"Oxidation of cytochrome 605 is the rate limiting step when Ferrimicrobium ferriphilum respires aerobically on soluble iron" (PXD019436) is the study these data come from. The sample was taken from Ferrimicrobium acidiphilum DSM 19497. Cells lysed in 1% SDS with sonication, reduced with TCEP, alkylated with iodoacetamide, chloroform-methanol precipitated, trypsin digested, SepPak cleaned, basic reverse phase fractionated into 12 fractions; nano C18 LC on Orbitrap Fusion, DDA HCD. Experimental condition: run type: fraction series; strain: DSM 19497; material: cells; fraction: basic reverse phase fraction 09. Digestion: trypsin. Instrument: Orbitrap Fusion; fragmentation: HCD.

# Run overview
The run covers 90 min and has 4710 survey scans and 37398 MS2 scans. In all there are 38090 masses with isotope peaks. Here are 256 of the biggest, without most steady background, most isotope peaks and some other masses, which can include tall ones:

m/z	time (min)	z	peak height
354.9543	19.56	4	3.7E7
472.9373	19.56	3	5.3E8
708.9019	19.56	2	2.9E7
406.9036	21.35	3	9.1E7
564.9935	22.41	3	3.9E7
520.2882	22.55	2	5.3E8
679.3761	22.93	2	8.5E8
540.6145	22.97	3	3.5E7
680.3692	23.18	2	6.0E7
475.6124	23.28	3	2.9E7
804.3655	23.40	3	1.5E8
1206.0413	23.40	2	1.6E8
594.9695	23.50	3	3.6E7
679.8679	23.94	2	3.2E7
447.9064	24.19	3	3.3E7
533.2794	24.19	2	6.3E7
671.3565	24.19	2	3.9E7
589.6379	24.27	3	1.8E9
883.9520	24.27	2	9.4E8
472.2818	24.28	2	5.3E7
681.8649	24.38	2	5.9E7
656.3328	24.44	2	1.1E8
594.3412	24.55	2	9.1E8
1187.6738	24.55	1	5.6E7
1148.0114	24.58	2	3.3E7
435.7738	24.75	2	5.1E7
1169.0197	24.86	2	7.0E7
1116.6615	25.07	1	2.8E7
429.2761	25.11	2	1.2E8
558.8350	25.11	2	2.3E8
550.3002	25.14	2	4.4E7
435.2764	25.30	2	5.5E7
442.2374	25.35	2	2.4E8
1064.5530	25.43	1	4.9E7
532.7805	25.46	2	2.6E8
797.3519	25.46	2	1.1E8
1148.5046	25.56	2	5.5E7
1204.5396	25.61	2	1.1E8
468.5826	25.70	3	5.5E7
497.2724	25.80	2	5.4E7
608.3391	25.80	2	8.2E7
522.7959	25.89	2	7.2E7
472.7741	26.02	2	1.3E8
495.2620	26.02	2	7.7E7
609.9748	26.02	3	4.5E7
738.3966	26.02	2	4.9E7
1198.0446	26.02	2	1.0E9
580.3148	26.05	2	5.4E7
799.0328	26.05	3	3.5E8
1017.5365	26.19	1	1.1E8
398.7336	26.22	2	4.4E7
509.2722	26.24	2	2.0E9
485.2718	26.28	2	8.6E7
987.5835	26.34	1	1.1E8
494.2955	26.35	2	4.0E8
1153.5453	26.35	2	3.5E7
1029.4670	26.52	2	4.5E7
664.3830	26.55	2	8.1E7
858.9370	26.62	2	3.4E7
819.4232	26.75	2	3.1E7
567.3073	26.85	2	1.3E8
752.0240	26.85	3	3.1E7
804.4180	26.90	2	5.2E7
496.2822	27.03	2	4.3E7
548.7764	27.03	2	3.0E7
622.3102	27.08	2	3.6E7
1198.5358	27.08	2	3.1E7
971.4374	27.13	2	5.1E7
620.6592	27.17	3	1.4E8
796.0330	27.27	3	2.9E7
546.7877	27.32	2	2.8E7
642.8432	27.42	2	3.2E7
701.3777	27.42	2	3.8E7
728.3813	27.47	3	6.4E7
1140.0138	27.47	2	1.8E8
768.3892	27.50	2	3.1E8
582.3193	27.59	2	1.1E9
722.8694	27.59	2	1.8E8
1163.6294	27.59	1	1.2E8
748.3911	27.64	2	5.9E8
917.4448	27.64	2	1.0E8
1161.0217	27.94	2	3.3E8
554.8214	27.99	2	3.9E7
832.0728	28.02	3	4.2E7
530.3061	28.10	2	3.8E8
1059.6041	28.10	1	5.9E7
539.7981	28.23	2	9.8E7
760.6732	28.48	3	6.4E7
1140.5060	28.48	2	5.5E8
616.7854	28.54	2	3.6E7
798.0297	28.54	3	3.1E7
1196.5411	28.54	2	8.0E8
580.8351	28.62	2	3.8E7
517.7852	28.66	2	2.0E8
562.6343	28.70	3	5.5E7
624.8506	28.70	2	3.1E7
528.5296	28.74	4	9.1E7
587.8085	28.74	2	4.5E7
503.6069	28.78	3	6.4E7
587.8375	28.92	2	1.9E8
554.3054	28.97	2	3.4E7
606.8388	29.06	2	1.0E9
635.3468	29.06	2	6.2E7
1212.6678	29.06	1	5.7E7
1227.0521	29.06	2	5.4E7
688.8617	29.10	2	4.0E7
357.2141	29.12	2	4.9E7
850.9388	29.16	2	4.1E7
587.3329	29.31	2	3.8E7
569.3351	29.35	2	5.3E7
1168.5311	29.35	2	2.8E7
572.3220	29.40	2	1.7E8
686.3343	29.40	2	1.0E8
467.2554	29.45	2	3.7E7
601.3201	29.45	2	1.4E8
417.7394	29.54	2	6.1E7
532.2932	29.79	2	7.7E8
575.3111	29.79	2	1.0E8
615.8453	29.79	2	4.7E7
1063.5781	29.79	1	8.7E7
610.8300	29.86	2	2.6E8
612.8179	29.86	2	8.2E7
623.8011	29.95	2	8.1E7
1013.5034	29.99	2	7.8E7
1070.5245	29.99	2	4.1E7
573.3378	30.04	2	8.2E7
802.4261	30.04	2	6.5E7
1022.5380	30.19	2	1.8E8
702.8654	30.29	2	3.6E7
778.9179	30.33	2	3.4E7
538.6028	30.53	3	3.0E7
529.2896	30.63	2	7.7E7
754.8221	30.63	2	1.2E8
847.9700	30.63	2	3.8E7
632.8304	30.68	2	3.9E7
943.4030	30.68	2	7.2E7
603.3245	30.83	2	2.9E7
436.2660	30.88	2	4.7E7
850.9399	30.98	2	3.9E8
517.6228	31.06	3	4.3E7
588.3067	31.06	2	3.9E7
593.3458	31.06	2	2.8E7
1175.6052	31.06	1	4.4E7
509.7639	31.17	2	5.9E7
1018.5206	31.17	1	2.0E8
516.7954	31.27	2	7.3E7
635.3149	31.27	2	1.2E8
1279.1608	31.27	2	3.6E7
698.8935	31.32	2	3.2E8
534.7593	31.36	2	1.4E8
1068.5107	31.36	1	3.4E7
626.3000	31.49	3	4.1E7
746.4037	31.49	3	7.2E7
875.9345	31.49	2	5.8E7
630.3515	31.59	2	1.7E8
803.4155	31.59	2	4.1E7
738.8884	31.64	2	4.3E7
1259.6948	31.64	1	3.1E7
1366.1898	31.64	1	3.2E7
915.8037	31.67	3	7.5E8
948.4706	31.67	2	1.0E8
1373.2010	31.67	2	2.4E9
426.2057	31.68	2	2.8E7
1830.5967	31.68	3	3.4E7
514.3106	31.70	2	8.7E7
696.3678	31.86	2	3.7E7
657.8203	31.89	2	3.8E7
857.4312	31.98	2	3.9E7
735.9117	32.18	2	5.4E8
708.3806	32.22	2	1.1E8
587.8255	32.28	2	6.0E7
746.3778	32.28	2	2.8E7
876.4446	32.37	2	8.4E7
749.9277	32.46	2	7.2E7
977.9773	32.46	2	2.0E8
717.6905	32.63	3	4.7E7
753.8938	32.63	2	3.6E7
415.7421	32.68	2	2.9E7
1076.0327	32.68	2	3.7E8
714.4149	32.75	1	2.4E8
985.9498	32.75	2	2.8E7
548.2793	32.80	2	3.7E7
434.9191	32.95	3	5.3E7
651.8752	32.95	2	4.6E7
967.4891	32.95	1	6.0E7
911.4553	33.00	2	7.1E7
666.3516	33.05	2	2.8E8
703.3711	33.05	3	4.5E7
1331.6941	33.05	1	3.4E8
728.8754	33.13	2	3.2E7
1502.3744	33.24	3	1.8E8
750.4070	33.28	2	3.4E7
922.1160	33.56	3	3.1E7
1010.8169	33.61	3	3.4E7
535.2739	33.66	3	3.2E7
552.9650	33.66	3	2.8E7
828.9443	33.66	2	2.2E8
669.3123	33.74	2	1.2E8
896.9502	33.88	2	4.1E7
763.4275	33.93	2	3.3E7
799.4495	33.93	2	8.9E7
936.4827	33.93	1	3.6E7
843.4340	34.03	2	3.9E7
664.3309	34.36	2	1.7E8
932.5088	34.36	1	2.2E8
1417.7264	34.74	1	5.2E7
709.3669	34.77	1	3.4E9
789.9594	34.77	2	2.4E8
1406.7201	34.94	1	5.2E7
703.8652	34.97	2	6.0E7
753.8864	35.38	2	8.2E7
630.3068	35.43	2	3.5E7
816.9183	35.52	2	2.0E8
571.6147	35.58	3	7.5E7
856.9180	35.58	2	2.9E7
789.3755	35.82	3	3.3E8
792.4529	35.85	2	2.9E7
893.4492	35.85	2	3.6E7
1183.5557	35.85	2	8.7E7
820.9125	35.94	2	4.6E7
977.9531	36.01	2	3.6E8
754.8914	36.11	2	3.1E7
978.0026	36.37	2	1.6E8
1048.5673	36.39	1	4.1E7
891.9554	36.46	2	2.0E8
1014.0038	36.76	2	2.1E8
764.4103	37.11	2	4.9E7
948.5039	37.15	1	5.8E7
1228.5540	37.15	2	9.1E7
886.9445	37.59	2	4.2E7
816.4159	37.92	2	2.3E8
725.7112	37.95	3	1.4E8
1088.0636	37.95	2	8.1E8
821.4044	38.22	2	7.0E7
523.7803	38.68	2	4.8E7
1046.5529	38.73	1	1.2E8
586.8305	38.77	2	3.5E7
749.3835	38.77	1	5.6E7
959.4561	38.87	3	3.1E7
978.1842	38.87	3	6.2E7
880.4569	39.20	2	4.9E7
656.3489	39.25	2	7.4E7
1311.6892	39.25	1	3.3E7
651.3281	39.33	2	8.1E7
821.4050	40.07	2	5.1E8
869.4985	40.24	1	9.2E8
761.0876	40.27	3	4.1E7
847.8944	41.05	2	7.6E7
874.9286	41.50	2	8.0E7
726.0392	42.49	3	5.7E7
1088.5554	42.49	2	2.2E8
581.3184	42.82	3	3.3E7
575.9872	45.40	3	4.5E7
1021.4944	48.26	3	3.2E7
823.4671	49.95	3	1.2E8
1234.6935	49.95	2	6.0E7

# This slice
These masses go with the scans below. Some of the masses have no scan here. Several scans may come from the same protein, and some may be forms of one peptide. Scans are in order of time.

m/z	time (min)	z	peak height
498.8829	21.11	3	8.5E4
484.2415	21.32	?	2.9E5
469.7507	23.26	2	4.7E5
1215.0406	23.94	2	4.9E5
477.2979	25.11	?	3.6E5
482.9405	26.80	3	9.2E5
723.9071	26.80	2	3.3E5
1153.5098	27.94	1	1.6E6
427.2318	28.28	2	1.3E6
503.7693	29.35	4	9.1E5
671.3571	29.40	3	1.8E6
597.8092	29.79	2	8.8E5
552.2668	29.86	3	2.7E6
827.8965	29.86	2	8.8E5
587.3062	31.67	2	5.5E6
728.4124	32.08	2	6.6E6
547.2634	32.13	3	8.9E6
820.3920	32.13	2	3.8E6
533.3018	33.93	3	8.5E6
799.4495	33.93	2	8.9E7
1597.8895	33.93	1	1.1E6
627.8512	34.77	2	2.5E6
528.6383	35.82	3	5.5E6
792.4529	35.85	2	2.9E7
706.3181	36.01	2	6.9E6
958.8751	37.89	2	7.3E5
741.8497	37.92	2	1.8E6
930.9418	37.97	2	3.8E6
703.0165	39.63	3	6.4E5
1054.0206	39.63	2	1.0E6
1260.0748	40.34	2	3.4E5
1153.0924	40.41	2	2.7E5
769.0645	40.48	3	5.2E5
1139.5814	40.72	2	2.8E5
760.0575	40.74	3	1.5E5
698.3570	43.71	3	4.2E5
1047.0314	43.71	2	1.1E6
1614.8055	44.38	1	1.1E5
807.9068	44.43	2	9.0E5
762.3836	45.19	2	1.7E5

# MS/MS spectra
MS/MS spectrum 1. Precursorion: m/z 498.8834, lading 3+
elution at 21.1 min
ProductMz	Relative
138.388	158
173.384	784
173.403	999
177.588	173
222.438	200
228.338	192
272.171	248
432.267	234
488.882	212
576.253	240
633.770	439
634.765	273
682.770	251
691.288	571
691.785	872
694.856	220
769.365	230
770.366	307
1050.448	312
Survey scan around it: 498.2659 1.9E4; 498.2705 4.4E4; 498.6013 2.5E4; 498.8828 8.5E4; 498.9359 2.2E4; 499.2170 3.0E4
Candidate: IDDTDSDWDREK
Assignment confidence: high
From: Chaperonin GroEL (groEL2, A0A0D8FX83)
What each peak is:
| m/z | ion |
|---|---|
| 1050.448 | y8 |
| 576.253 | y9^2 |
| 633.770 | y10^2 |
| 691.288 | y11^2 |
| 682.770 | y11-17^2 |
| 691.785 | y11^2 isotope |

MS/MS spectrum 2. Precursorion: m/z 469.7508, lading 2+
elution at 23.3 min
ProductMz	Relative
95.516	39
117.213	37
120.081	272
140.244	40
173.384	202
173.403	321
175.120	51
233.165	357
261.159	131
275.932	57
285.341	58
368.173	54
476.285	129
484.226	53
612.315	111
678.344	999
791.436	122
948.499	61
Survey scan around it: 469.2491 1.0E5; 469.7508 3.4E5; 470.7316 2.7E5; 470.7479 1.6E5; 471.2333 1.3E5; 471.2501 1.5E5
Candidate: FLSDTVTR
Assignment confidence: very high
From: Aerobic cobaltochelatase subunit CobN (cobN, A0A0D8FQX3)
What each peak is:
| m/z | ion |
|---|---|
| 175.120 | y1 |
| 476.285 | y4 |
| 678.344 | y6 |
| 791.436 | y7 |
| 261.159 | b2 |
| 233.165 | a2 |
| 120.081 | imm. F |

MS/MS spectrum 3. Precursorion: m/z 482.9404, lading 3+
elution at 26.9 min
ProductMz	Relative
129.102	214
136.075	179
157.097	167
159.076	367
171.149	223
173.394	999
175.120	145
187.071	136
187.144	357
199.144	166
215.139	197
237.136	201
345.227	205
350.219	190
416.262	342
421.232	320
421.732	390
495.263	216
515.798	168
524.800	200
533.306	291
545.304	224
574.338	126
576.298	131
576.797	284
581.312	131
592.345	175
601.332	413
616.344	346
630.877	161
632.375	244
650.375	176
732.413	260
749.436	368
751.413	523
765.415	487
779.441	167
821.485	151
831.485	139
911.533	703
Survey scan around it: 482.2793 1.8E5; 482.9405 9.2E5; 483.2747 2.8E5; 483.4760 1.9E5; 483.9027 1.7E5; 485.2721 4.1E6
Candidate: GEIVHPVVAQ[+0.9840]AIGR
Assignment confidence: very high
From: Alanine dehydrogenase 1 (ald, A0A0D8FYF4)
What each peak is:
| m/z | ion |
|---|---|
| 175.120 | y1 |
| 345.227 | y3 |
| 416.262 | y4 |
| 545.304 | y5 |
| 616.344 | y6 |
| 911.533 | y9 |
| 524.800 | y10^2 |
| 574.338 | y11^2 |
| 630.877 | y12^2 |
| 187.071 | b2 |
| 732.413 | b7 |
| 831.485 | b8 |
| 159.076 | a2 |
| 350.219 | internal-IVH |

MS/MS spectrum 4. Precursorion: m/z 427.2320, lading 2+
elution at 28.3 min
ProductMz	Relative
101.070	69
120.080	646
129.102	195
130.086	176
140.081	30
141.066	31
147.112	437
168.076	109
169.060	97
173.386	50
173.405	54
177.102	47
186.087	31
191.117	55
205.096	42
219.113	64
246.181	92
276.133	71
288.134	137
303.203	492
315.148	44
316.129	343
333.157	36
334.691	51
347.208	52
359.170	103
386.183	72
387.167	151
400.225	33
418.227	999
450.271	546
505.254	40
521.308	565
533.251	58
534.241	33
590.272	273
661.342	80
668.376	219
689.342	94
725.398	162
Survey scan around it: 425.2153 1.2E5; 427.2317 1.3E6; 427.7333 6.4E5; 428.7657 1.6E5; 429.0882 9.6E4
Candidate: QGFAFGVK
Assignment confidence: very high
From: Regulatory protein UhpC (FEAC_03560, A0A0D8FYB8)
What each peak is:
| m/z | ion |
|---|---|
| 147.112 | y1 |
| 246.181 | y2 |
| 303.203 | y3 |
| 450.271 | y4 |
| 521.308 | y5 |
| 668.376 | y6 |
| 334.691 | y6^2 |
| 725.398 | y7 |
| 186.087 | b2 |
| 333.157 | b3 |
| 129.102 | y1-18 |
| 130.086 | y1-17 |
| 168.076 | b2-18 |
| 169.060 | b2-17 |
| 315.148 | b3-18 |
| 316.129 | b3-17 |
| 386.183 | b4-18 |
| 387.167 | b4-17 |
| 533.251 | b5-18 |
| 590.272 | b6-18 |
| 689.342 | b7-18 |
| 101.070 | a1 |
| 418.227 | p-18^2 |
| 177.102 | internal-GF-28 |
| 191.117 | internal-FA-28 |
| 205.096 | internal-GF |
| 219.113 | internal-FA |
| 276.133 | internal-GFA |
| 120.080 | imm. F |

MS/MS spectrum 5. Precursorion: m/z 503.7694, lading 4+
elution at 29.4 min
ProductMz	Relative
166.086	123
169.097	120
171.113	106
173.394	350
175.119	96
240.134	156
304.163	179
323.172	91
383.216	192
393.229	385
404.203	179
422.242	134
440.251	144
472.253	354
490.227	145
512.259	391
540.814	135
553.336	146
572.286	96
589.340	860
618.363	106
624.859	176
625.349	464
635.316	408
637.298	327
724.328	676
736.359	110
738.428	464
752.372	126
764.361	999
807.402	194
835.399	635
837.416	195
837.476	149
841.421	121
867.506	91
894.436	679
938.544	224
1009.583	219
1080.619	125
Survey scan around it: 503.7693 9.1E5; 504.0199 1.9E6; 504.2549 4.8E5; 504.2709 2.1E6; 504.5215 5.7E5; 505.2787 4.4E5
Candidate: SREVYEAPAATVLLEAHR
Assignment confidence: very high
From: Argininosuccinate synthase (argG, A0A0D8FSV4)
What each peak is:
| m/z | ion |
|---|---|
| 175.119 | y1 |
| 383.216 | y3 |
| 512.259 | y4 |
| 625.349 | y5 |
| 738.428 | y6 |
| 938.544 | y8 |
| 1009.583 | y9 |
| 1080.619 | y10 |
| 540.814 | y10^2 |
| 589.340 | y11^2 |
| 393.229 | y11^3 |
| 624.859 | y12^2 |
| 472.253 | b4 |
| 635.316 | b5 |
| 764.361 | b6 |
| 835.399 | b7 |
| 807.402 | a7 |
| 169.097 | internal-AP |
| 240.134 | internal-APA |
| 440.251 | internal-PAATV |
| 553.336 | internal-PAATVL |

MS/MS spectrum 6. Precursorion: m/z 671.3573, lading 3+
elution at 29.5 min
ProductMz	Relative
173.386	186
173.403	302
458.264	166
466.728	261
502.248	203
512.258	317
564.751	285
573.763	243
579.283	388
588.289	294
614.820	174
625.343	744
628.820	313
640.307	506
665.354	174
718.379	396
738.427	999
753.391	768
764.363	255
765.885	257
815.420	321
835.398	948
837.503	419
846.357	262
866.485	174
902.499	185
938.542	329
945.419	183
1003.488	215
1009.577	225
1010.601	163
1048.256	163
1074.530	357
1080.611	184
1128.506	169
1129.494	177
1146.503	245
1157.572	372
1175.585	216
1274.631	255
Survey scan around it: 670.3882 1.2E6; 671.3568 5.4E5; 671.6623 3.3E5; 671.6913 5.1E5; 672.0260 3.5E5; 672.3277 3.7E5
The same neutral mass as scan 5, at another charge and at about the same time. Recurring here: that scan's b6, b7, y4, y5, y6, y8, y9 and y10.
Candidate: SREVYEAPAATVLLEAHR
Assignment confidence: very high
From: Argininosuccinate synthase (argG, A0A0D8FSV4)
What each peak is:
| m/z | ion |
|---|---|
| 512.258 | y4 |
| 625.343 | y5 |
| 738.427 | y6 |
| 837.503 | y7 |
| 938.542 | y8 |
| 1009.577 | y9 |
| 1080.611 | y10 |
| 764.363 | b6 |
| 835.398 | b7 |
| 466.728 | b8^2 |
| 1003.488 | b9 |
| 502.248 | b9^2 |
| 1074.530 | b10 |
| 1175.585 | b11 |
| 588.289 | b11^2 |
| 1274.631 | b12 |
| 815.420 | b15^2 |
| 1157.572 | b11-18 |
| 579.283 | b11-18^2 |
| 628.820 | b12-18^2 |
| 665.354 | p-18^3 |

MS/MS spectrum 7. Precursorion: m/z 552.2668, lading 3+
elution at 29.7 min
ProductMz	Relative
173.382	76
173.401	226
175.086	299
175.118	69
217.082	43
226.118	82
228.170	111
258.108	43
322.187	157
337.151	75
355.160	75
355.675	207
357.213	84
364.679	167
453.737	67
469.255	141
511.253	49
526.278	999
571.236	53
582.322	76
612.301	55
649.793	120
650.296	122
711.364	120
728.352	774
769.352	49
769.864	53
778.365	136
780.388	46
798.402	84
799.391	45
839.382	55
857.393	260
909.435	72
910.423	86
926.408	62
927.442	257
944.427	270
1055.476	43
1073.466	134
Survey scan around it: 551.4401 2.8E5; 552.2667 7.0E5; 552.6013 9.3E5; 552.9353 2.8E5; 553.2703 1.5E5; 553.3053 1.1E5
Candidate: VKEPQESEW[+15.9949]GFFR
Assignment confidence: high
From: Alanine dehydrogenase 1 (ald, A0A0D8FYF4)
What each peak is:
| m/z | ion |
|---|---|
| 175.118 | y1 |
| 322.187 | y2 |
| 469.255 | y3 |
| 526.278 | y4 |
| 728.352 | y5 |
| 364.679 | y5^2 |
| 857.393 | y6 |
| 944.427 | y7 |
| 1073.466 | y8 |
| 649.793 | y10^2 |
| 778.365 | y12^2 |
| 228.170 | b2 |
| 357.213 | b3 |
| 582.322 | b5 |
| 711.364 | b6 |
| 798.402 | b7 |
| 927.442 | b8 |
| 839.382 | y6-18 |
| 926.408 | y7-18 |
| 769.352 | y12-18^2 |
| 780.388 | b7-18 |
| 909.435 | b8-18 |
| 910.423 | b8-17 |
| 217.082 | internal-ES |
| 226.118 | internal-PQ |
| 258.108 | internal-QE |
| 337.151 | internal-EPQ-18 |
| 355.160 | internal-EPQ |
| 571.236 | internal-PQESE |
| 650.296 | y10^2 isotope |

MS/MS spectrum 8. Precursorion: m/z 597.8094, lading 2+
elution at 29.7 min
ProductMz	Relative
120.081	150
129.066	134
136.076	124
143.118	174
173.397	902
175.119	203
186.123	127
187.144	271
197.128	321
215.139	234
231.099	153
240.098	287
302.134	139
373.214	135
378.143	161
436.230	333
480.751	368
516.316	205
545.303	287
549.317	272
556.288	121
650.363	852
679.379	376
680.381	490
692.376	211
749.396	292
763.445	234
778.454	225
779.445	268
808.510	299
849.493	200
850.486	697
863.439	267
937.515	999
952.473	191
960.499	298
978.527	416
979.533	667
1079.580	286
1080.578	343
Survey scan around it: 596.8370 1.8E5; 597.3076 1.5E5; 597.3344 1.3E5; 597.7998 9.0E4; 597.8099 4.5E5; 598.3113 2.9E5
Candidate: EQSSLTIFNR
Assignment confidence: very high
From: VWA domain containing CoxE-like protein (FEAC_00490, A0A0D8FYG1)
What each peak is:
| m/z | ion |
|---|---|
| 175.119 | y1 |
| 436.230 | y3 |
| 549.317 | y4 |
| 650.363 | y5 |
| 763.445 | y6 |
| 850.486 | y7 |
| 937.515 | y8 |
| 240.098 | b2-18 |
| 120.081 | imm. F |
Likely co-fragmented peptide: ITEAVYLVER/2 at m/z 596.83, with b2 215.139, y4 516.316, y5 679.379, y8 978.527, y9 1079.580

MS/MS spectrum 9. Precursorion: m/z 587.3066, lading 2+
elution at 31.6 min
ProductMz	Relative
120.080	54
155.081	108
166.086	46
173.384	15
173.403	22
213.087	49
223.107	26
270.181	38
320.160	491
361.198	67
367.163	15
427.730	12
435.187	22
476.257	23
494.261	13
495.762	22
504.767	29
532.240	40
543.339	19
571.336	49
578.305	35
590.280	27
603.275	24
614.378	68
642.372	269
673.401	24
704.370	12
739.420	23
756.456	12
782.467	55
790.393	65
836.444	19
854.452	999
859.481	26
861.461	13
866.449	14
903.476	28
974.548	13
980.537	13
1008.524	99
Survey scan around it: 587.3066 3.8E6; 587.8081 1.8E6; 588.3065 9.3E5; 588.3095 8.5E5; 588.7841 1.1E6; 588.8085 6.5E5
Candidate: FGRPLAPDPGF
Assignment confidence: very high
From: 2,3-dehydroadipyl-CoA hydratase (paaF2, A0A0D8FU76)
What each peak is:
| m/z | ion |
|---|---|
| 166.086 | y1 |
| 223.107 | y2 |
| 320.160 | y3 |
| 435.187 | y4 |
| 532.240 | y5 |
| 603.275 | y6 |
| 361.198 | b3 |
| 571.336 | b5 |
| 642.372 | b6 |
| 739.420 | b7 |
| 854.452 | b8 |
| 427.730 | b8^2 |
| 476.257 | b9^2 |
| 1008.524 | b10 |
| 504.767 | b10^2 |
| 836.444 | b8-18 |
| 495.762 | b10-18^2 |
| 543.339 | a5 |
| 614.378 | a6 |
| 980.537 | a10 |
| 578.305 | p-18^2 |
| 155.081 | internal-PG |
| 213.087 | internal-PD |
| 367.163 | internal-PDPG |
| 494.261 | internal-PLAPD |
| 120.080 | imm. F |

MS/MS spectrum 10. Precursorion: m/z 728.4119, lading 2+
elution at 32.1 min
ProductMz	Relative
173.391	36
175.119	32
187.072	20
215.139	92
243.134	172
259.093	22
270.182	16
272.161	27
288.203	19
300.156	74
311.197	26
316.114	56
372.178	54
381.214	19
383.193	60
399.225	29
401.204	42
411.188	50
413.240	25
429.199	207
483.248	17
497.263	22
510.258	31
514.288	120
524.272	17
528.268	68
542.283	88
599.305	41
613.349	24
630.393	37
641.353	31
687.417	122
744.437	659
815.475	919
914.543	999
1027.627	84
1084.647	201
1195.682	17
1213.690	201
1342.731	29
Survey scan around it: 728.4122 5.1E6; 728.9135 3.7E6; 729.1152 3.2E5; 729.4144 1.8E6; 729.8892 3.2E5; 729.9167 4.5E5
Candidate: IEEGIVAGGGTALLR
Assignment confidence: very high
From: Chaperonin GroEL (groEL2, A0A0D8FX83)
What each peak is:
| m/z | ion |
|---|---|
| 175.119 | y1 |
| 288.203 | y2 |
| 630.393 | y6 |
| 687.417 | y7 |
| 744.437 | y8 |
| 815.475 | y9 |
| 914.543 | y10 |
| 1027.627 | y11 |
| 1084.647 | y12 |
| 1213.690 | y13 |
| 1342.731 | y14 |
| 243.134 | b2 |
| 372.178 | b3 |
| 429.199 | b4 |
| 542.283 | b5 |
| 641.353 | b6 |
| 1195.682 | y13-18 |
| 411.188 | b4-18 |
| 524.272 | b5-18 |
| 215.139 | a2 |
| 401.204 | a4 |
| 514.288 | a5 |
| 187.072 | internal-EG |
| 259.093 | internal-EE |
| 270.182 | internal-GIV |
| 300.156 | internal-EGI |
| 316.114 | internal-EEG |
| 399.225 | internal-EGIV |

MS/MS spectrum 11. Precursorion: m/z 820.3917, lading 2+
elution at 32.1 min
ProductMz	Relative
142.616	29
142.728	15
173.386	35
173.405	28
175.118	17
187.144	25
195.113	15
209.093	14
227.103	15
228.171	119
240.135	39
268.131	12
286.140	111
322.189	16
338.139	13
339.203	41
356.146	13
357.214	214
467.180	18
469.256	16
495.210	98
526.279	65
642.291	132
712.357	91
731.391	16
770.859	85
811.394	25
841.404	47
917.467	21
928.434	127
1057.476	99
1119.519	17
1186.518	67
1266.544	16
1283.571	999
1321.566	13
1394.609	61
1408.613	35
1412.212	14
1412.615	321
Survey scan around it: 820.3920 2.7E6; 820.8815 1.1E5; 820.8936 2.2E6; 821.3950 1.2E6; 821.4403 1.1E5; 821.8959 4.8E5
Compared with scan 7, this peptide measures about 15.01 Da lighter. Recurring here: that scan's b2, b3, y1, y2, y3 and y4. Moved by the same mass, divided by the ion's charge: that scan's y10^2 to 642.291, y12^2 to 770.859.
Candidate: VKEPQ[+0.9840]ESEWGFFR
Assignment confidence: very high
From: Alanine dehydrogenase 1 (ald, A0A0D8FYF4)
What each peak is:
| m/z | ion |
|---|---|
| 175.118 | y1 |
| 322.189 | y2 |
| 469.256 | y3 |
| 526.279 | y4 |
| 841.404 | y6 |
| 1057.476 | y8 |
| 1186.518 | y9 |
| 1283.571 | y10 |
| 642.291 | y10^2 |
| 1412.615 | y11 |
| 770.859 | y12^2 |
| 228.171 | b2 |
| 357.214 | b3 |
| 712.357 | b6 |
| 928.434 | b8 |
| 1266.544 | y10-17 |
| 1394.609 | y11-18 |
| 339.203 | b3-18 |
| 811.394 | p-18^2 |
| 209.093 | internal-EP-18 |
| 227.103 | internal-EP |
| 338.139 | internal-EPQ[+0.9840]-18 |
| 356.146 | internal-EPQ[+0.9840] |

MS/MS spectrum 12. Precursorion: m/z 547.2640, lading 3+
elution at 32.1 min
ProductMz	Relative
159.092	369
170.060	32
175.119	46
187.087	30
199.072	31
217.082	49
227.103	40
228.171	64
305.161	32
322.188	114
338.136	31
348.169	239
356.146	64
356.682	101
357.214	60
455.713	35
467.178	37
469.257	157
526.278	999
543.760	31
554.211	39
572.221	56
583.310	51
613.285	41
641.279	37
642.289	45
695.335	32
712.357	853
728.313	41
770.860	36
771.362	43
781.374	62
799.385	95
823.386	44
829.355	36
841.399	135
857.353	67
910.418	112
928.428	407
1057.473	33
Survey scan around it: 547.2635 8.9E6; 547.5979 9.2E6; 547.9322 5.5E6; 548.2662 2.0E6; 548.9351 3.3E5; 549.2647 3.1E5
The same neutral mass as scan 11, in a different charge state and at about the same time. Shared peaks include that scan's y1, y2, y3, y4, y6, y8, y10^2 and y12^2.
Candidate: VKEPQ[+0.9840]ESEWGFFR
Assignment confidence: high
From: Alanine dehydrogenase 1 (ald, A0A0D8FYF4)
What each peak is:
| m/z | ion |
|---|---|
| 175.119 | y1 |
| 322.188 | y2 |
| 469.257 | y3 |
| 526.278 | y4 |
| 841.399 | y6 |
| 1057.473 | y8 |
| 642.289 | y10^2 |
| 770.860 | y12^2 |
| 228.171 | b2 |
| 357.214 | b3 |
| 583.310 | b5 |
| 712.357 | b6 |
| 356.682 | b6^2 |
| 799.385 | b7 |
| 928.428 | b8 |
| 305.161 | y2-17 |
| 823.386 | y6-18 |
| 348.169 | b6-17^2 |
| 781.374 | b7-18 |
| 910.418 | b8-18 |
| 455.713 | b8-18^2 |
| 199.072 | internal-ES-18 |
| 217.082 | internal-ES |
| 227.103 | internal-EP |
| 338.136 | internal-EPQ[+0.9840]-18 |
| 356.146 | internal-EPQ[+0.9840] |
| 572.221 | internal-PQ[+0.9840]ESE |
| 159.092 | imm. W |
| 771.362 | y12^2 isotope |

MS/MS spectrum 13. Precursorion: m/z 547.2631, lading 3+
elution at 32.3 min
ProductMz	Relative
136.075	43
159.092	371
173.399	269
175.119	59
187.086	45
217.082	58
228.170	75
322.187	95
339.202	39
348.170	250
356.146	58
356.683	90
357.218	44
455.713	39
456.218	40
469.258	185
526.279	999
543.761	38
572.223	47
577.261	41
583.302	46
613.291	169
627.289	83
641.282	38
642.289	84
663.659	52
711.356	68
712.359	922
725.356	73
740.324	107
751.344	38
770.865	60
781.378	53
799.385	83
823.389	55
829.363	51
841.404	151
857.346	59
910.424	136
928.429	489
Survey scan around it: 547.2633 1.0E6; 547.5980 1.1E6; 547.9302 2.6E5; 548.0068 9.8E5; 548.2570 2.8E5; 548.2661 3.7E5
Same neutral mass as scan 11, in a different charge state and at about the same time. Recurring here: scan 11's b8, y1, y2, y3, y4, y6, y10^2 and y12^2.
Candidate: VKEPQ[+0.9840]ESEWGFFR
Assignment confidence: high
From: Alanine dehydrogenase 1 (ald, A0A0D8FYF4)
What each peak is:
| m/z | ion |
|---|---|
| 175.119 | y1 |
| 322.187 | y2 |
| 469.258 | y3 |
| 526.279 | y4 |
| 841.404 | y6 |
| 642.289 | y10^2 |
| 770.865 | y12^2 |
| 228.170 | b2 |
| 357.218 | b3 |
| 583.302 | b5 |
| 712.359 | b6 |
| 356.683 | b6^2 |
| 799.385 | b7 |
| 928.429 | b8 |
| 823.389 | y6-18 |
| 339.202 | b3-18 |
| 348.170 | b6-17^2 |
| 781.378 | b7-18 |
| 910.424 | b8-18 |
| 455.713 | b8-18^2 |
| 577.261 | b10-18^2 |
| 217.082 | internal-ES |
| 356.146 | internal-EPQ[+0.9840] |
| 572.223 | internal-PQ[+0.9840]ESE |
| 159.092 | imm. W |
| 456.218 | b8-18^2 isotope |

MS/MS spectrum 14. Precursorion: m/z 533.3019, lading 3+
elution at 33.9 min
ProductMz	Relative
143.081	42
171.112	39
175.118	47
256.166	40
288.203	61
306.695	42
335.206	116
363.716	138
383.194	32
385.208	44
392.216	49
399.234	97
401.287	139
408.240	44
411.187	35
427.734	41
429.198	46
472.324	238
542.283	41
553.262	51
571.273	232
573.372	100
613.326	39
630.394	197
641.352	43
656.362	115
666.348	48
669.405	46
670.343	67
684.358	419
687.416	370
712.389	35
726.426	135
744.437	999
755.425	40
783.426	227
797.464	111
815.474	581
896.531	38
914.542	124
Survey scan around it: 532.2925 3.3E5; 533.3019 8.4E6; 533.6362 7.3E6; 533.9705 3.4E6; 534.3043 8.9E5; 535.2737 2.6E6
Against scan 10, the neutral mass is about 142.07 Da heavier. The peaks in common include that scan's y1, y2, y6, y7, y8, y9 and y10. Shifted by that mass: scan 10's b2 to 385.208 (b4 here), b4 to 571.273 (b6 here), b5 to 684.358 (b7 here), b6 to 783.426 (b8 here).
Candidate: AAIEEGIVAGGGTALLR
Assignment confidence: very high
From: Chaperonin GroEL (groEL2, A0A0D8FX83)
What each peak is:
| m/z | ion |
|---|---|
| 175.118 | y1 |
| 288.203 | y2 |
| 401.287 | y3 |
| 472.324 | y4 |
| 573.372 | y5 |
| 630.394 | y6 |
| 687.416 | y7 |
| 744.437 | y8 |
| 815.474 | y9 |
| 408.240 | y9^2 |
| 914.542 | y10 |
| 143.081 | b2 |
| 256.166 | b3 |
| 385.208 | b4 |
| 571.273 | b6 |
| 684.358 | b7 |
| 783.426 | b8 |
| 306.695 | y6-18^2 |
| 669.405 | y7-18 |
| 335.206 | y7-18^2 |
| 726.426 | y8-18 |
| 363.716 | y8-18^2 |
| 797.464 | y9-18 |
| 399.234 | y9-18^2 |
| 896.531 | y10-18 |
| 755.425 | y16-17^2 |
| 553.262 | b6-18 |
| 666.348 | b7-18 |
| 656.362 | a7 |
| 171.112 | internal-GI |
| 429.198 | internal-IEEG |

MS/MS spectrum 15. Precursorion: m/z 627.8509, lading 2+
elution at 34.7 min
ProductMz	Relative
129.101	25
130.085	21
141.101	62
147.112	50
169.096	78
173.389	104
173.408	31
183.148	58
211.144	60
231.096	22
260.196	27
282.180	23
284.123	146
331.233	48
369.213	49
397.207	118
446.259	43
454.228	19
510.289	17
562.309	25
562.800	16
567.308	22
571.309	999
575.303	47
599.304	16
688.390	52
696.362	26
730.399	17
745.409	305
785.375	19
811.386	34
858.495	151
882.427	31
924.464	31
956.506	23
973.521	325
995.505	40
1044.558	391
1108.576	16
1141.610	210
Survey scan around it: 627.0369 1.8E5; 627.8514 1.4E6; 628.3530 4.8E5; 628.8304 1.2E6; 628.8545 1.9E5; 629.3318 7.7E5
Candidate: IPADLGLEDALK
Assignment confidence: very high
From: Holliday junction branch migration complex subunit RuvA (ruvA, A0A0D8FYU9)
What each peak is:
| m/z | ion |
|---|---|
| 147.112 | y1 |
| 260.196 | y2 |
| 331.233 | y3 |
| 446.259 | y4 |
| 575.303 | y5 |
| 688.390 | y6 |
| 745.409 | y7 |
| 858.495 | y8 |
| 973.521 | y9 |
| 1044.558 | y10 |
| 1141.610 | y11 |
| 571.309 | y11^2 |
| 211.144 | b2 |
| 282.180 | b3 |
| 397.207 | b4 |
| 510.289 | b5 |
| 567.308 | b6 |
| 924.464 | b9 |
| 995.505 | b10 |
| 1108.576 | b11 |
| 129.101 | y1-18 |
| 130.085 | y1-17 |
| 956.506 | y9-17 |
| 562.309 | y11-18^2 |
| 562.800 | y11-17^2 |
| 183.148 | a2 |
| 369.213 | a4 |
| 141.101 | internal-PA-28 |
| 169.096 | internal-PA |
| 284.123 | internal-PAD |
| 454.228 | internal-PADLG |

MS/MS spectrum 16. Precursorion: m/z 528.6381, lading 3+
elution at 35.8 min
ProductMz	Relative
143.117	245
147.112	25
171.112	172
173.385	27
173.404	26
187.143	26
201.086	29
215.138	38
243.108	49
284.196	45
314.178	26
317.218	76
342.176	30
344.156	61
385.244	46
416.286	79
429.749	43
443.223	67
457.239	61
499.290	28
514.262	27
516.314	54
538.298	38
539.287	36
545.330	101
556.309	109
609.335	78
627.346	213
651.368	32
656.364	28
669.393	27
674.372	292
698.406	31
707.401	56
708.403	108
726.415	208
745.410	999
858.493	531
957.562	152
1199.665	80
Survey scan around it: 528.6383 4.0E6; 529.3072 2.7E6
Candidate: AVLTGGQVIAEEVGLK
Assignment confidence: very high
From: Chaperonin GroEL (groEL2, A0A0D8FX83)
What each peak is:
| m/z | ion |
|---|---|
| 147.112 | y1 |
| 317.218 | y3 |
| 416.286 | y4 |
| 545.330 | y5 |
| 674.372 | y6 |
| 745.410 | y7 |
| 858.493 | y8 |
| 429.749 | y8^2 |
| 957.562 | y9 |
| 1199.665 | y12 |
| 707.401 | y14^2 |
| 171.112 | b2 |
| 284.196 | b3 |
| 385.244 | b4 |
| 499.290 | b6 |
| 627.346 | b7 |
| 726.415 | b8 |
| 656.364 | y6-18 |
| 609.335 | b7-18 |
| 708.403 | b8-18 |
| 143.117 | a2 |
| 187.143 | internal-LT-28 |
| 201.086 | internal-AE |
| 215.138 | internal-LT |
| 243.108 | internal-GGQ |
| 342.176 | internal-GGQV |
| 344.156 | internal-TGGQ |

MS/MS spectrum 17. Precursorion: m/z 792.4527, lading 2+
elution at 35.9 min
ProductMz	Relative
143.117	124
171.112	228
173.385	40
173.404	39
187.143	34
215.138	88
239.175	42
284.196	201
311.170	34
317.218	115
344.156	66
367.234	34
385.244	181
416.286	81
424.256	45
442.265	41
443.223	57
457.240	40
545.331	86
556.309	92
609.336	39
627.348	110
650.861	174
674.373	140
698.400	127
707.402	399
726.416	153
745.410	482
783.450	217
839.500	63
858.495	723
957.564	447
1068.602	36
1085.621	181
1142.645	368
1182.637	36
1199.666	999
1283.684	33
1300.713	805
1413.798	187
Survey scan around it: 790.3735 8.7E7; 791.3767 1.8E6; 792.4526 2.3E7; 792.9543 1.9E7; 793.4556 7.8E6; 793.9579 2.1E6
Same neutral mass as scan 16, at another charge and at about the same time. Shared peaks include scan 16's y4, y5, y6, y7, y8, y9, y12 and y14^2.
Candidate: AVLTGGQVIAEEVGLK
Assignment confidence: very high
From: Chaperonin GroEL (groEL2, A0A0D8FX83)
What each peak is:
| m/z | ion |
|---|---|
| 317.218 | y3 |
| 416.286 | y4 |
| 545.331 | y5 |
| 674.373 | y6 |
| 745.410 | y7 |
| 858.495 | y8 |
| 957.564 | y9 |
| 1085.621 | y10 |
| 1142.645 | y11 |
| 1199.666 | y12 |
| 1300.713 | y13 |
| 650.861 | y13^2 |
| 1413.798 | y14 |
| 707.402 | y14^2 |
| 171.112 | b2 |
| 284.196 | b3 |
| 385.244 | b4 |
| 442.265 | b5 |
| 627.348 | b7 |
| 726.416 | b8 |
| 839.500 | b9 |
| 1068.602 | y10-17 |
| 1182.637 | y12-17 |
| 1283.684 | y13-17 |
| 698.400 | y14-18^2 |
| 367.234 | b4-18 |
| 424.256 | b5-18 |
| 609.336 | b7-18 |
| 143.117 | a2 |
| 783.450 | p-18^2 |
| 187.143 | internal-LT-28 |
| 215.138 | internal-LT |
| 344.156 | internal-TGGQ |

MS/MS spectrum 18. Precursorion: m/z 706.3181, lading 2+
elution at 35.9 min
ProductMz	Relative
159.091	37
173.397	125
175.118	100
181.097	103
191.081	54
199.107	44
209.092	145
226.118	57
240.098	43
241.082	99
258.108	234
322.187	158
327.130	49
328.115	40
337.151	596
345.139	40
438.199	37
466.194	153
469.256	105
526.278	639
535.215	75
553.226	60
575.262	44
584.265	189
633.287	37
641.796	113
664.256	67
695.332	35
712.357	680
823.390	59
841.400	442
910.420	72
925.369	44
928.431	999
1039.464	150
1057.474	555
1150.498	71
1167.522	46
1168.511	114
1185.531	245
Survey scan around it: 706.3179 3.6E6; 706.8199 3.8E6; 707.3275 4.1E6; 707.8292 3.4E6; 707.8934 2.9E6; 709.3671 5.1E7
Relative to scan 13, the neutral mass is about 228.15 Da lighter. Recurring here: scan 13's y1, y2, y3, y4 and y6.
Candidate: EPQESEWGFFR
Assignment confidence: very high
From: Alanine dehydrogenase 1 (ald, A0A0D8FYF4)
What each peak is:
| m/z | ion |
|---|---|
| 175.118 | y1 |
| 322.187 | y2 |
| 469.256 | y3 |
| 526.278 | y4 |
| 712.357 | y5 |
| 841.400 | y6 |
| 928.431 | y7 |
| 1057.474 | y8 |
| 1185.531 | y9 |
| 641.796 | y10^2 |
| 695.332 | y5-17 |
| 823.390 | y6-18 |
| 910.420 | y7-18 |
| 1039.464 | y8-18 |
| 1167.522 | y9-18 |
| 1168.511 | y9-17 |
| 584.265 | y9-18^2 |
| 633.287 | y10-17^2 |
| 209.092 | b2-18 |
| 337.151 | b3-18 |
| 466.194 | b4-18 |
| 553.226 | b5-18 |
| 925.369 | b8-18 |
| 199.107 | a2 |
| 226.118 | internal-PQ |
| 240.098 | internal-QE-18 |
| 258.108 | internal-QE |
| 327.130 | internal-QES-18 |
| 345.139 | internal-QES |
| 159.091 | imm. W |

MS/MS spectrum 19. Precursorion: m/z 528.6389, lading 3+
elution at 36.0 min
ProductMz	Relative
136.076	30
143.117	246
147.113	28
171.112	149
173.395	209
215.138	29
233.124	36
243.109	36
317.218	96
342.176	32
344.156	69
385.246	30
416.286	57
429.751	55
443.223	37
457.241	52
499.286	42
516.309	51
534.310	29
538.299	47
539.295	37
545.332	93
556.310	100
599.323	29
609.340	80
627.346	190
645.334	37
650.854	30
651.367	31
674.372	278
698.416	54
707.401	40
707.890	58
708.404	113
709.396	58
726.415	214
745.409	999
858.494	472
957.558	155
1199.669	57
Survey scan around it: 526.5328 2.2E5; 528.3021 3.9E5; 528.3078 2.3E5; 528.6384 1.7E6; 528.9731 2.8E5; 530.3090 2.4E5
The same precursor as scan 16 and at about the same time. Shared peaks include that scan's y5, y6, y7, y8, y8^2, y9, y12 and y14^2.
Candidate: AVLTGGQVIAEEVGLK
Assignment confidence: very high
From: Chaperonin GroEL (groEL2, A0A0D8FX83)
What each peak is:
| m/z | ion |
|---|---|
| 147.113 | y1 |
| 317.218 | y3 |
| 416.286 | y4 |
| 545.332 | y5 |
| 674.372 | y6 |
| 745.409 | y7 |
| 858.494 | y8 |
| 429.751 | y8^2 |
| 957.558 | y9 |
| 1199.669 | y12 |
| 650.854 | y13^2 |
| 707.401 | y14^2 |
| 171.112 | b2 |
| 385.246 | b4 |
| 499.286 | b6 |
| 627.346 | b7 |
| 726.415 | b8 |
| 534.310 | y10-18^2 |
| 609.340 | b7-18 |
| 708.404 | b8-18 |
| 709.396 | b8-17 |
| 143.117 | a2 |
| 698.416 | a8 |
| 215.138 | internal-LT |
| 243.109 | internal-GGQ |
| 342.176 | internal-GGQV |
| 344.156 | internal-TGGQ |

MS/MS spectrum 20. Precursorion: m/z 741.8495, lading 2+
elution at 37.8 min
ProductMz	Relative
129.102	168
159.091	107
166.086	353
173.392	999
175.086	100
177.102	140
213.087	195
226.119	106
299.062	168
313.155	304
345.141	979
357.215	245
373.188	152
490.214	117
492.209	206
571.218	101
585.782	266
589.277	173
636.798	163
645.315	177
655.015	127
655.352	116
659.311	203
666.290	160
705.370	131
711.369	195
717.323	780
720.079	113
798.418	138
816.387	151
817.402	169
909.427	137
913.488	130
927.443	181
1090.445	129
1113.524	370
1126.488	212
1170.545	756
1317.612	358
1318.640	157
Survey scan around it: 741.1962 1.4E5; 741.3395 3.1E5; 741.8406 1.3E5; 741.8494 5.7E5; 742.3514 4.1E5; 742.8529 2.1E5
Relative to scan 7, this peptide measures about 172.09 Da lighter. The peaks in common include that scan's b3, b6 and b8.
Candidate: VKEPQESEWGFF
Assignment confidence: very high
From: Alanine dehydrogenase 1 (ald, A0A0D8FYF4)
What each peak is:
| m/z | ion |
|---|---|
| 166.086 | y1 |
| 313.155 | y2 |
| 1126.488 | y9 |
| 357.215 | b3 |
| 711.369 | b6 |
| 927.443 | b8 |
| 1113.524 | b9 |
| 1170.545 | b10 |
| 585.782 | b10^2 |
| 1317.612 | b11 |
| 659.311 | b11^2 |
| 909.427 | b8-18 |
| 345.141 | internal-QES |
| 159.091 | imm. W |

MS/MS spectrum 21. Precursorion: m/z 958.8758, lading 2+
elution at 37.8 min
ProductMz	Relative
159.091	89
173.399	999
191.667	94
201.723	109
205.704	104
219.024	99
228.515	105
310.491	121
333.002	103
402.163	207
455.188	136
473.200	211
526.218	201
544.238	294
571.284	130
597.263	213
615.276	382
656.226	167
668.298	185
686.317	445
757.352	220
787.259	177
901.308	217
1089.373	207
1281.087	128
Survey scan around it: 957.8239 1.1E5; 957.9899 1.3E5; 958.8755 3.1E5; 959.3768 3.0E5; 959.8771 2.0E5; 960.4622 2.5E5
Candidate: DSGAAAAAAAAGMGGMGGM[+15.9949]GGMM
Assignment confidence: very low
Other possibilities: DSGAAAAAAAAGMGGMGGMGGM[+15.9949]M - very low; DSGAAAAAAAAGMGGMGGMGGMM[+15.9949] - very low
The site of the modification is ambiguous.
From: Chaperonin GroEL (groEL2, A0A0D8FX83)
What each peak is (best match):
| m/z | ion |
|---|---|
| 656.226 | y7 |
| 787.259 | y8 |
| 901.308 | y10 |
| 1089.373 | y12 |
| 402.163 | b5 |
| 473.200 | b6 |
| 544.238 | b7 |
| 615.276 | b8 |
| 686.317 | b9 |
| 757.352 | b10 |
| 455.188 | b6-18 |
| 597.263 | b8-18 |
| 668.298 | b9-18 |

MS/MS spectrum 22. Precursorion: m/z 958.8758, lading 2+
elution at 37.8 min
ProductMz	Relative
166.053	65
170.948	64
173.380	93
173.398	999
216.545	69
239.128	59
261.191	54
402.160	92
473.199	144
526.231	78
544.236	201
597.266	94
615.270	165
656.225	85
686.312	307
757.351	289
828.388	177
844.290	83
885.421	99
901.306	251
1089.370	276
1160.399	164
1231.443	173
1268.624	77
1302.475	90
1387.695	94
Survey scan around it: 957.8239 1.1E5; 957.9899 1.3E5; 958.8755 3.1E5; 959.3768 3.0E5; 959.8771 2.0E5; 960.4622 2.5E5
Candidate: DSGAAAAAAAAGMGGMGGMGGMM[+15.9949]
Assignment confidence: high
From: Chaperonin GroEL (groEL2, A0A0D8FX83)
What each peak is:
| m/z | ion |
|---|---|
| 166.053 | y1 |
| 656.225 | y7 |
| 844.290 | y9 |
| 901.306 | y10 |
| 1089.370 | y12 |
| 1160.399 | y13 |
| 1231.443 | y14 |
| 1302.475 | y15 |
| 402.160 | b5 |
| 473.199 | b6 |
| 544.236 | b7 |
| 615.270 | b8 |
| 686.312 | b9 |
| 757.351 | b10 |
| 828.388 | b11 |
| 885.421 | b12 |
| 526.231 | b7-18 |
| 597.266 | b8-18 |

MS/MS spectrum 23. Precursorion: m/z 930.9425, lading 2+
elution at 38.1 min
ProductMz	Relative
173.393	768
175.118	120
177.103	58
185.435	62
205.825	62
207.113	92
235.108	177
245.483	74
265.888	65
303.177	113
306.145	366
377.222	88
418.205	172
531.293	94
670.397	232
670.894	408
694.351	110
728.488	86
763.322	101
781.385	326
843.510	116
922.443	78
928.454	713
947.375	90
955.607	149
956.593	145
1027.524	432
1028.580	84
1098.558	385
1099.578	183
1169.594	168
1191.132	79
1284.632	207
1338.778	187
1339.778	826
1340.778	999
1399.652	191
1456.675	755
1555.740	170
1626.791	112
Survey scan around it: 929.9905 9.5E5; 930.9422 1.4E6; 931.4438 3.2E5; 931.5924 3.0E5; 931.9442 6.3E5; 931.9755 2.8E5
Candidate: AYAVGDDAAVFSYLN[+0.9840]GAR
Assignment confidence: very high
From: Uncharacterized protein (FEAC_19770, A0A0D8FVH6)
What each peak is:
| m/z | ion |
|---|---|
| 175.118 | y1 |
| 303.177 | y3 |
| 418.205 | y4 |
| 531.293 | y5 |
| 694.351 | y6 |
| 781.385 | y7 |
| 928.454 | y8 |
| 1027.524 | y9 |
| 1098.558 | y10 |
| 1169.594 | y11 |
| 1284.632 | y12 |
| 1399.652 | y13 |
| 1456.675 | y14 |
| 1555.740 | y15 |
| 1626.791 | y16 |
| 235.108 | b2 |
| 306.145 | b3 |
| 763.322 | b8 |
| 207.113 | a2 |

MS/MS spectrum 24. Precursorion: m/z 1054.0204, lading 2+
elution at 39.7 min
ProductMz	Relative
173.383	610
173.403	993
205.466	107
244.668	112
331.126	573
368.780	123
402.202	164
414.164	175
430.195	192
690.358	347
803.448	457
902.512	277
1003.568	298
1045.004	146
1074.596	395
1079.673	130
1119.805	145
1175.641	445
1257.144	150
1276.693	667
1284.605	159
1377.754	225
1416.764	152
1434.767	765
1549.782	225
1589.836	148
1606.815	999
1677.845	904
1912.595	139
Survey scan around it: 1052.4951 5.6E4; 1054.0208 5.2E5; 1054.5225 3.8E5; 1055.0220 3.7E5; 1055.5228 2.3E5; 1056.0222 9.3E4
Candidate: TNDVAGDGTTTATVLAQ[+0.9840]AMIR
Assignment confidence: high
From: Chaperonin GroEL (groEL2, A0A0D8FX83)
What each peak is:
| m/z | ion |
|---|---|
| 690.358 | y6 |
| 803.448 | y7 |
| 902.512 | y8 |
| 1003.568 | y9 |
| 1074.596 | y10 |
| 1175.641 | y11 |
| 1276.693 | y12 |
| 1377.754 | y13 |
| 1434.767 | y14 |
| 1549.782 | y15 |
| 1606.815 | y16 |
| 1677.845 | y17 |
| 331.126 | b3 |
| 430.195 | b4 |
| 1416.764 | y14-18 |
| 402.202 | a4 |
| 1045.004 | p-18^2 |

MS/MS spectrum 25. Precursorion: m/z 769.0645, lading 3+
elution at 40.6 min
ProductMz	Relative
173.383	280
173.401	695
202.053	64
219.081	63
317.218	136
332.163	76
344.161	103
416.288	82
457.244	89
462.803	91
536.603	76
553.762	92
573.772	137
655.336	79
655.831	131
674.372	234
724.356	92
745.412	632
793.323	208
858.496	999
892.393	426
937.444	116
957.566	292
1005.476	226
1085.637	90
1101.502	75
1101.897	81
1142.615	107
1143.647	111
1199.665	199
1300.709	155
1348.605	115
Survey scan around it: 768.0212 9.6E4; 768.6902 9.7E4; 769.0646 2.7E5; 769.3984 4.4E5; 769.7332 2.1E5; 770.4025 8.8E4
Compared with scan 19, the neutral mass is about 721.28 Da heavier. Recurring here: that scan's y3, y4, y6, y7, y8, y9 and y12. Shifted by that mass: that scan's b2 to 892.393 (b8 here), b7 to 1348.605 (b13 here).
Candidate: AM[+15.9949]LQDM[+15.9949]AVLTGGQVIAEEVGLK
Assignment confidence: very high
From: Chaperonin GroEL (groEL2, A0A0D8FX83)
What each peak is:
| m/z | ion |
|---|---|
| 317.218 | y3 |
| 416.288 | y4 |
| 674.372 | y6 |
| 745.412 | y7 |
| 858.496 | y8 |
| 957.566 | y9 |
| 1085.637 | y10 |
| 1199.665 | y12 |
| 1300.709 | y13 |
| 219.081 | b2 |
| 332.163 | b3 |
| 793.323 | b7 |
| 892.393 | b8 |
| 1005.476 | b9 |
| 1348.605 | b13 |

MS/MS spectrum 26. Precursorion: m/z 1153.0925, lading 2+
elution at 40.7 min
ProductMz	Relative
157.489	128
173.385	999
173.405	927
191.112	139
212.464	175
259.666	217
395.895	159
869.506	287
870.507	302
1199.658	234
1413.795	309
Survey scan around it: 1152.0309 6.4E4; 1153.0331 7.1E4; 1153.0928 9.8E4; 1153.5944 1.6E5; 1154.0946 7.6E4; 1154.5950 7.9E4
Candidate: AM[+15.9949]LQDM[+15.9949]AVLTGGQVIAEEVGLK
Assignment confidence: low
From: Chaperonin GroEL (groEL2, A0A0D8FX83), if the peptide is right
What each peak is:
| m/z | ion |
|---|---|
| 1199.658 | y12 |
| 1413.795 | y14 |

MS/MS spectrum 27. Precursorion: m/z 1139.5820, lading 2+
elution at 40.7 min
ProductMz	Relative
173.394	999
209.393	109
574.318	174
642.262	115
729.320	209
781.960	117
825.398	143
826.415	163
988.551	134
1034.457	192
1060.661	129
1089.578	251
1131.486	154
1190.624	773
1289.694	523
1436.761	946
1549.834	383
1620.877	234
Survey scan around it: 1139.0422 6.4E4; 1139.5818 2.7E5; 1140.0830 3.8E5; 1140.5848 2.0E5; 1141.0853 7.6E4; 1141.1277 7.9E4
Candidate: ASAADQNALFVTTTELAEINAK
Assignment confidence: high
From: Helix-turn-helix domain protein (FEAC_27780, A0A0D8FQS2)
What each peak is:
| m/z | ion |
|---|---|
| 574.318 | y5 |
| 1089.578 | y10 |
| 1190.624 | y11 |
| 1289.694 | y12 |
| 1436.761 | y13 |
| 1549.834 | y14 |
| 1620.877 | y15 |
| 729.320 | b8 |

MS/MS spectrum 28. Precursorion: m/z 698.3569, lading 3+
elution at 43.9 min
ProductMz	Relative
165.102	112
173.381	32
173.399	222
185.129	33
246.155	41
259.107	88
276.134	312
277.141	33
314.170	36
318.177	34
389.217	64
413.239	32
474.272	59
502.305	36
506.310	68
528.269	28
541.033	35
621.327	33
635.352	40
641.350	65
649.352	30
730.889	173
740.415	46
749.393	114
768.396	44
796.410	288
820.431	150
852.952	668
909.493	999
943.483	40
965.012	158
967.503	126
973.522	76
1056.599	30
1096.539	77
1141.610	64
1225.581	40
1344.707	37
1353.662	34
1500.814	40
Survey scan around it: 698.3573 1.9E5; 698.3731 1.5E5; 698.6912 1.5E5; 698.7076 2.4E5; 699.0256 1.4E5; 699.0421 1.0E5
Candidate: IAEVVEVQEEFANEFIAR
Assignment confidence: very high
From: Argininosuccinate synthase (argG, A0A0D8FSV4)
What each peak is:
| m/z | ion |
|---|---|
| 246.155 | y2 |
| 506.310 | y4 |
| 635.352 | y5 |
| 318.177 | y5^2 |
| 749.393 | y6 |
| 820.431 | y7 |
| 967.503 | y8 |
| 1096.539 | y9 |
| 1225.581 | y10 |
| 185.129 | b2 |
| 314.170 | b3 |
| 413.239 | b4 |
| 641.350 | b6 |
| 740.415 | b7 |
Likely co-fragmented peptide: FQILMYRPLYFFGVGNK/3 at m/z 698.37, with b2 276.134, b3 389.217, b4 502.305, b6 796.410, y10 1141.610

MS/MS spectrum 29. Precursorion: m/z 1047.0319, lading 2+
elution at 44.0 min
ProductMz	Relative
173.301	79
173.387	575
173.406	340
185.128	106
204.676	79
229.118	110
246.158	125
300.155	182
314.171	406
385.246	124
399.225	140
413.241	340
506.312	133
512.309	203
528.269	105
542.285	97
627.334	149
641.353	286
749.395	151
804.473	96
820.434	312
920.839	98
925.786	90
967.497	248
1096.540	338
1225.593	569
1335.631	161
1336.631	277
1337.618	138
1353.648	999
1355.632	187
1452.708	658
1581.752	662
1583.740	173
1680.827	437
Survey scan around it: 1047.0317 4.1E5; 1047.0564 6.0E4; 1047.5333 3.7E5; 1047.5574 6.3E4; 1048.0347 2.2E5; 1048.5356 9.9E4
The same neutral mass as scan 28, in a different charge state and at about the same time. Shared peaks include that scan's b6, y2, y4, y6, y7, y8, y9 and y10.
Candidate: IAEVVEVQEEFANEFIAR
Assignment confidence: very high
From: Argininosuccinate synthase (argG, A0A0D8FSV4)
What each peak is:
| m/z | ion |
|---|---|
| 246.158 | y2 |
| 506.312 | y4 |
| 749.395 | y6 |
| 820.434 | y7 |
| 967.497 | y8 |
| 1096.540 | y9 |
| 1225.593 | y10 |
| 1353.648 | y11 |
| 1452.708 | y12 |
| 1581.752 | y13 |
| 1680.827 | y14 |
| 185.128 | b2 |
| 314.171 | b3 |
| 413.241 | b4 |
| 512.309 | b5 |
| 641.353 | b6 |
| 1335.631 | y11-18 |
| 1336.631 | y11-17 |
| 385.246 | a4 |
| 229.118 | internal-EV |
| 300.155 | internal-AEV |
| 399.225 | internal-AEVV |

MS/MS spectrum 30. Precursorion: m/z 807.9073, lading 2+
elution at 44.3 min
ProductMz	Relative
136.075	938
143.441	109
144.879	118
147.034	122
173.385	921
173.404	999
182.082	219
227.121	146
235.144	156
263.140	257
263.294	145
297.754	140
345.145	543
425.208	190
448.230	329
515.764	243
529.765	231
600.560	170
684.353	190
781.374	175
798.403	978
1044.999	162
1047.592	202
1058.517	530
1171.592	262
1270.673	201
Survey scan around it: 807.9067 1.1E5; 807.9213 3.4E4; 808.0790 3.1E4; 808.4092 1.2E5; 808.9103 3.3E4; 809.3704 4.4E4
Candidate: QEAILENPYIVYY
Assignment confidence: very high
From: Chaperonin GroEL (groEL2, A0A0D8FX83)
What each peak is:
| m/z | ion |
|---|---|
| 182.082 | y1 |
| 345.145 | y2 |
| 684.353 | b6 |
| 798.403 | b7 |
| 1058.517 | b9 |
| 1171.592 | b10 |
| 1270.673 | b11 |
| 425.208 | b4-17 |
| 781.374 | b7-17 |
| 235.144 | internal-VY-28 |
| 263.140 | internal-VY |
| 136.075 | imm. Y |

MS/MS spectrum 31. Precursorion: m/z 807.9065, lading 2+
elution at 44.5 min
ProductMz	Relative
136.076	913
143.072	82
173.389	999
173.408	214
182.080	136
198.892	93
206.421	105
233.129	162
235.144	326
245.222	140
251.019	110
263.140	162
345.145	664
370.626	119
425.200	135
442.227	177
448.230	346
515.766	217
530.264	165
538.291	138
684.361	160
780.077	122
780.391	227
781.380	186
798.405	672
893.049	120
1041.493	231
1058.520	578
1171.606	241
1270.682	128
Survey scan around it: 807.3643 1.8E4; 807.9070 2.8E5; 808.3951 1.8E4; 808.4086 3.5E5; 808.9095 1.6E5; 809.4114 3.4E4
Same precursor as scan 30 and at about the same time. Shared peaks include scan 30's b6, b7, b9, b10, b11, y1 and y2.
Candidate: QEAILENPYIVYY
Assignment confidence: very high
From: Chaperonin GroEL (groEL2, A0A0D8FX83)
What each peak is:
| m/z | ion |
|---|---|
| 182.080 | y1 |
| 345.145 | y2 |
| 442.227 | b4 |
| 684.361 | b6 |
| 798.405 | b7 |
| 1058.520 | b9 |
| 1171.606 | b10 |
| 1270.682 | b11 |
| 425.200 | b4-17 |
| 538.291 | b5-17 |
| 780.391 | b7-18 |
| 781.380 | b7-17 |
| 1041.493 | b9-17 |
| 235.144 | internal-VY-28 |
| 263.140 | internal-VY |
| 136.076 | imm. Y |

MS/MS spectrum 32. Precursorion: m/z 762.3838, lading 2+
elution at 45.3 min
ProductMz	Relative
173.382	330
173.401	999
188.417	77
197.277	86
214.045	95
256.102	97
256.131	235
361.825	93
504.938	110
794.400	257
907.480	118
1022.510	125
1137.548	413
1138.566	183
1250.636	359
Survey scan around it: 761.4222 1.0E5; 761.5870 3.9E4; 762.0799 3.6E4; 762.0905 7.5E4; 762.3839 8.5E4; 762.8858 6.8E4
Candidate: SSVIDN[+0.9840]LLEDYVR
Assignment confidence: high
From: Dipeptide transport system permease protein DppB (dppB1, A0A0D8FY02)
What each peak is:
| m/z | ion |
|---|---|
| 794.400 | y6 |
| 907.480 | y7 |
| 1022.510 | y8 |
| 1137.548 | y9 |
| 1250.636 | y10 |
| 256.131 | b3-18 |

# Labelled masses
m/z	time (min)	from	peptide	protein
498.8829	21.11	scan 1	IDDTDSDWDREK	groEL2
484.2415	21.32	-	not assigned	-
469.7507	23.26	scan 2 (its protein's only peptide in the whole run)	FLSDTVTR	cobN (rests on one peptide)
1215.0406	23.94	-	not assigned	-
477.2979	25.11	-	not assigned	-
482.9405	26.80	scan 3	GEIVHPVVAQ[+0.9840]AIGR	ald
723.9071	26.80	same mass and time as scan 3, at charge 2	GEIVHPVVAQ[+0.9840]AIGR	ald
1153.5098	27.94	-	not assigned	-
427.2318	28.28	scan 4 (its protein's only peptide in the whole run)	QGFAFGVK	Regulatory protein UhpC (A0A0D8FYB8) (rests on one peptide)
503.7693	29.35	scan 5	SREVYEAPAATVLLEAHR	argG
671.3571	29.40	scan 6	SREVYEAPAATVLLEAHR	argG
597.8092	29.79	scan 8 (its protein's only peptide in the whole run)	EQSSLTIFNR	VWA domain containing CoxE-like protein (A0A0D8FYG1) (rests on one peptide)
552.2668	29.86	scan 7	VKEPQESEW[+15.9949]GFFR	ald
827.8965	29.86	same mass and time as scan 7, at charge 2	VKEPQESEW[+15.9949]GFFR	ald
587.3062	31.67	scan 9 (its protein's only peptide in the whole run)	FGRPLAPDPGF	paaF2 (rests on one peptide)
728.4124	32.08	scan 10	IEEGIVAGGGTALLR	groEL2
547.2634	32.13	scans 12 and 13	VKEPQ[+0.9840]ESEWGFFR	ald
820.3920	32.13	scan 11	VKEPQ[+0.9840]ESEWGFFR	ald
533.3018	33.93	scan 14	AAIEEGIVAGGGTALLR	groEL2
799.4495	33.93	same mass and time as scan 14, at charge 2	AAIEEGIVAGGGTALLR	groEL2
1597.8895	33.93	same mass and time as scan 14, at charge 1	AAIEEGIVAGGGTALLR	groEL2
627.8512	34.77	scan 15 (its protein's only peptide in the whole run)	IPADLGLEDALK	ruvA (rests on one peptide)
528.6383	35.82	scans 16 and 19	AVLTGGQVIAEEVGLK	groEL2
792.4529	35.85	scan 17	AVLTGGQVIAEEVGLK	groEL2
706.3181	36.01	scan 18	EPQESEWGFFR	ald
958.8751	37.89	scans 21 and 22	DSGAAAAAAAAGMGGMGGMGGMM[+15.9949]	groEL2
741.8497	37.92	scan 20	VKEPQESEWGFF	ald
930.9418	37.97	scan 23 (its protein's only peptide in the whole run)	AYAVGDDAAVFSYLN[+0.9840]GAR	Uncharacterized protein (A0A0D8FVH6) (rests on one peptide)
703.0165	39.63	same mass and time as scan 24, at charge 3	TNDVAGDGTTTATVLAQ[+0.9840]AMIR	groEL2
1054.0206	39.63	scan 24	TNDVAGDGTTTATVLAQ[+0.9840]AMIR	groEL2
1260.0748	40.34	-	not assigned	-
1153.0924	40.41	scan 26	AM[+15.9949]LQDM[+15.9949]AVLTGGQVIAEEVGLK (uncertain)	groEL2, if the peptide is right
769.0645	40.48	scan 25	AM[+15.9949]LQDM[+15.9949]AVLTGGQVIAEEVGLK	groEL2
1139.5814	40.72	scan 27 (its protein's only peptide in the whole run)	ASAADQNALFVTTTELAEINAK	Helix-turn-helix domain protein (A0A0D8FQS2) (rests on one peptide)
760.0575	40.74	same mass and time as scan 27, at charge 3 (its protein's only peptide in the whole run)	ASAADQNALFVTTTELAEINAK	Helix-turn-helix domain protein (A0A0D8FQS2) (rests on one peptide)
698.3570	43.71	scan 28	IAEVVEVQEEFANEFIAR	argG
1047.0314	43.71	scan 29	IAEVVEVQEEFANEFIAR	argG
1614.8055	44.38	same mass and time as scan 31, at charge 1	QEAILENPYIVYY	groEL2
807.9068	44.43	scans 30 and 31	QEAILENPYIVYY	groEL2
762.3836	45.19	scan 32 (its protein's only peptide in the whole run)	SSVIDN[+0.9840]LLEDYVR	dppB1 (rests on one peptide)

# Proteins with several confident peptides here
- Scans 1, 10, 14, 16, 17, 19, 21, 22, 24, 25, 30 and 31: 8 peptides of Chaperonin GroEL (groEL2, A0A0D8FX83). These scans cover residues 80-100, 209-221, 285-306, 351-362, 403-419 and 528-550 of its 550 residues. Scan 26 may belong here too.
- Scans 3, 7, 11, 12, 13, 18 and 20: 4 peptides of Alanine dehydrogenase 1 (ald, A0A0D8FYF4). These scans cover residues 75-87 and 338-351 of its 351 residues.
- Scans 5, 6, 28 and 29: 2 peptides of Argininosuccinate synthase (argG, A0A0D8FSV4). These scans cover residues 57-74 and 264-281 of its 397 residues.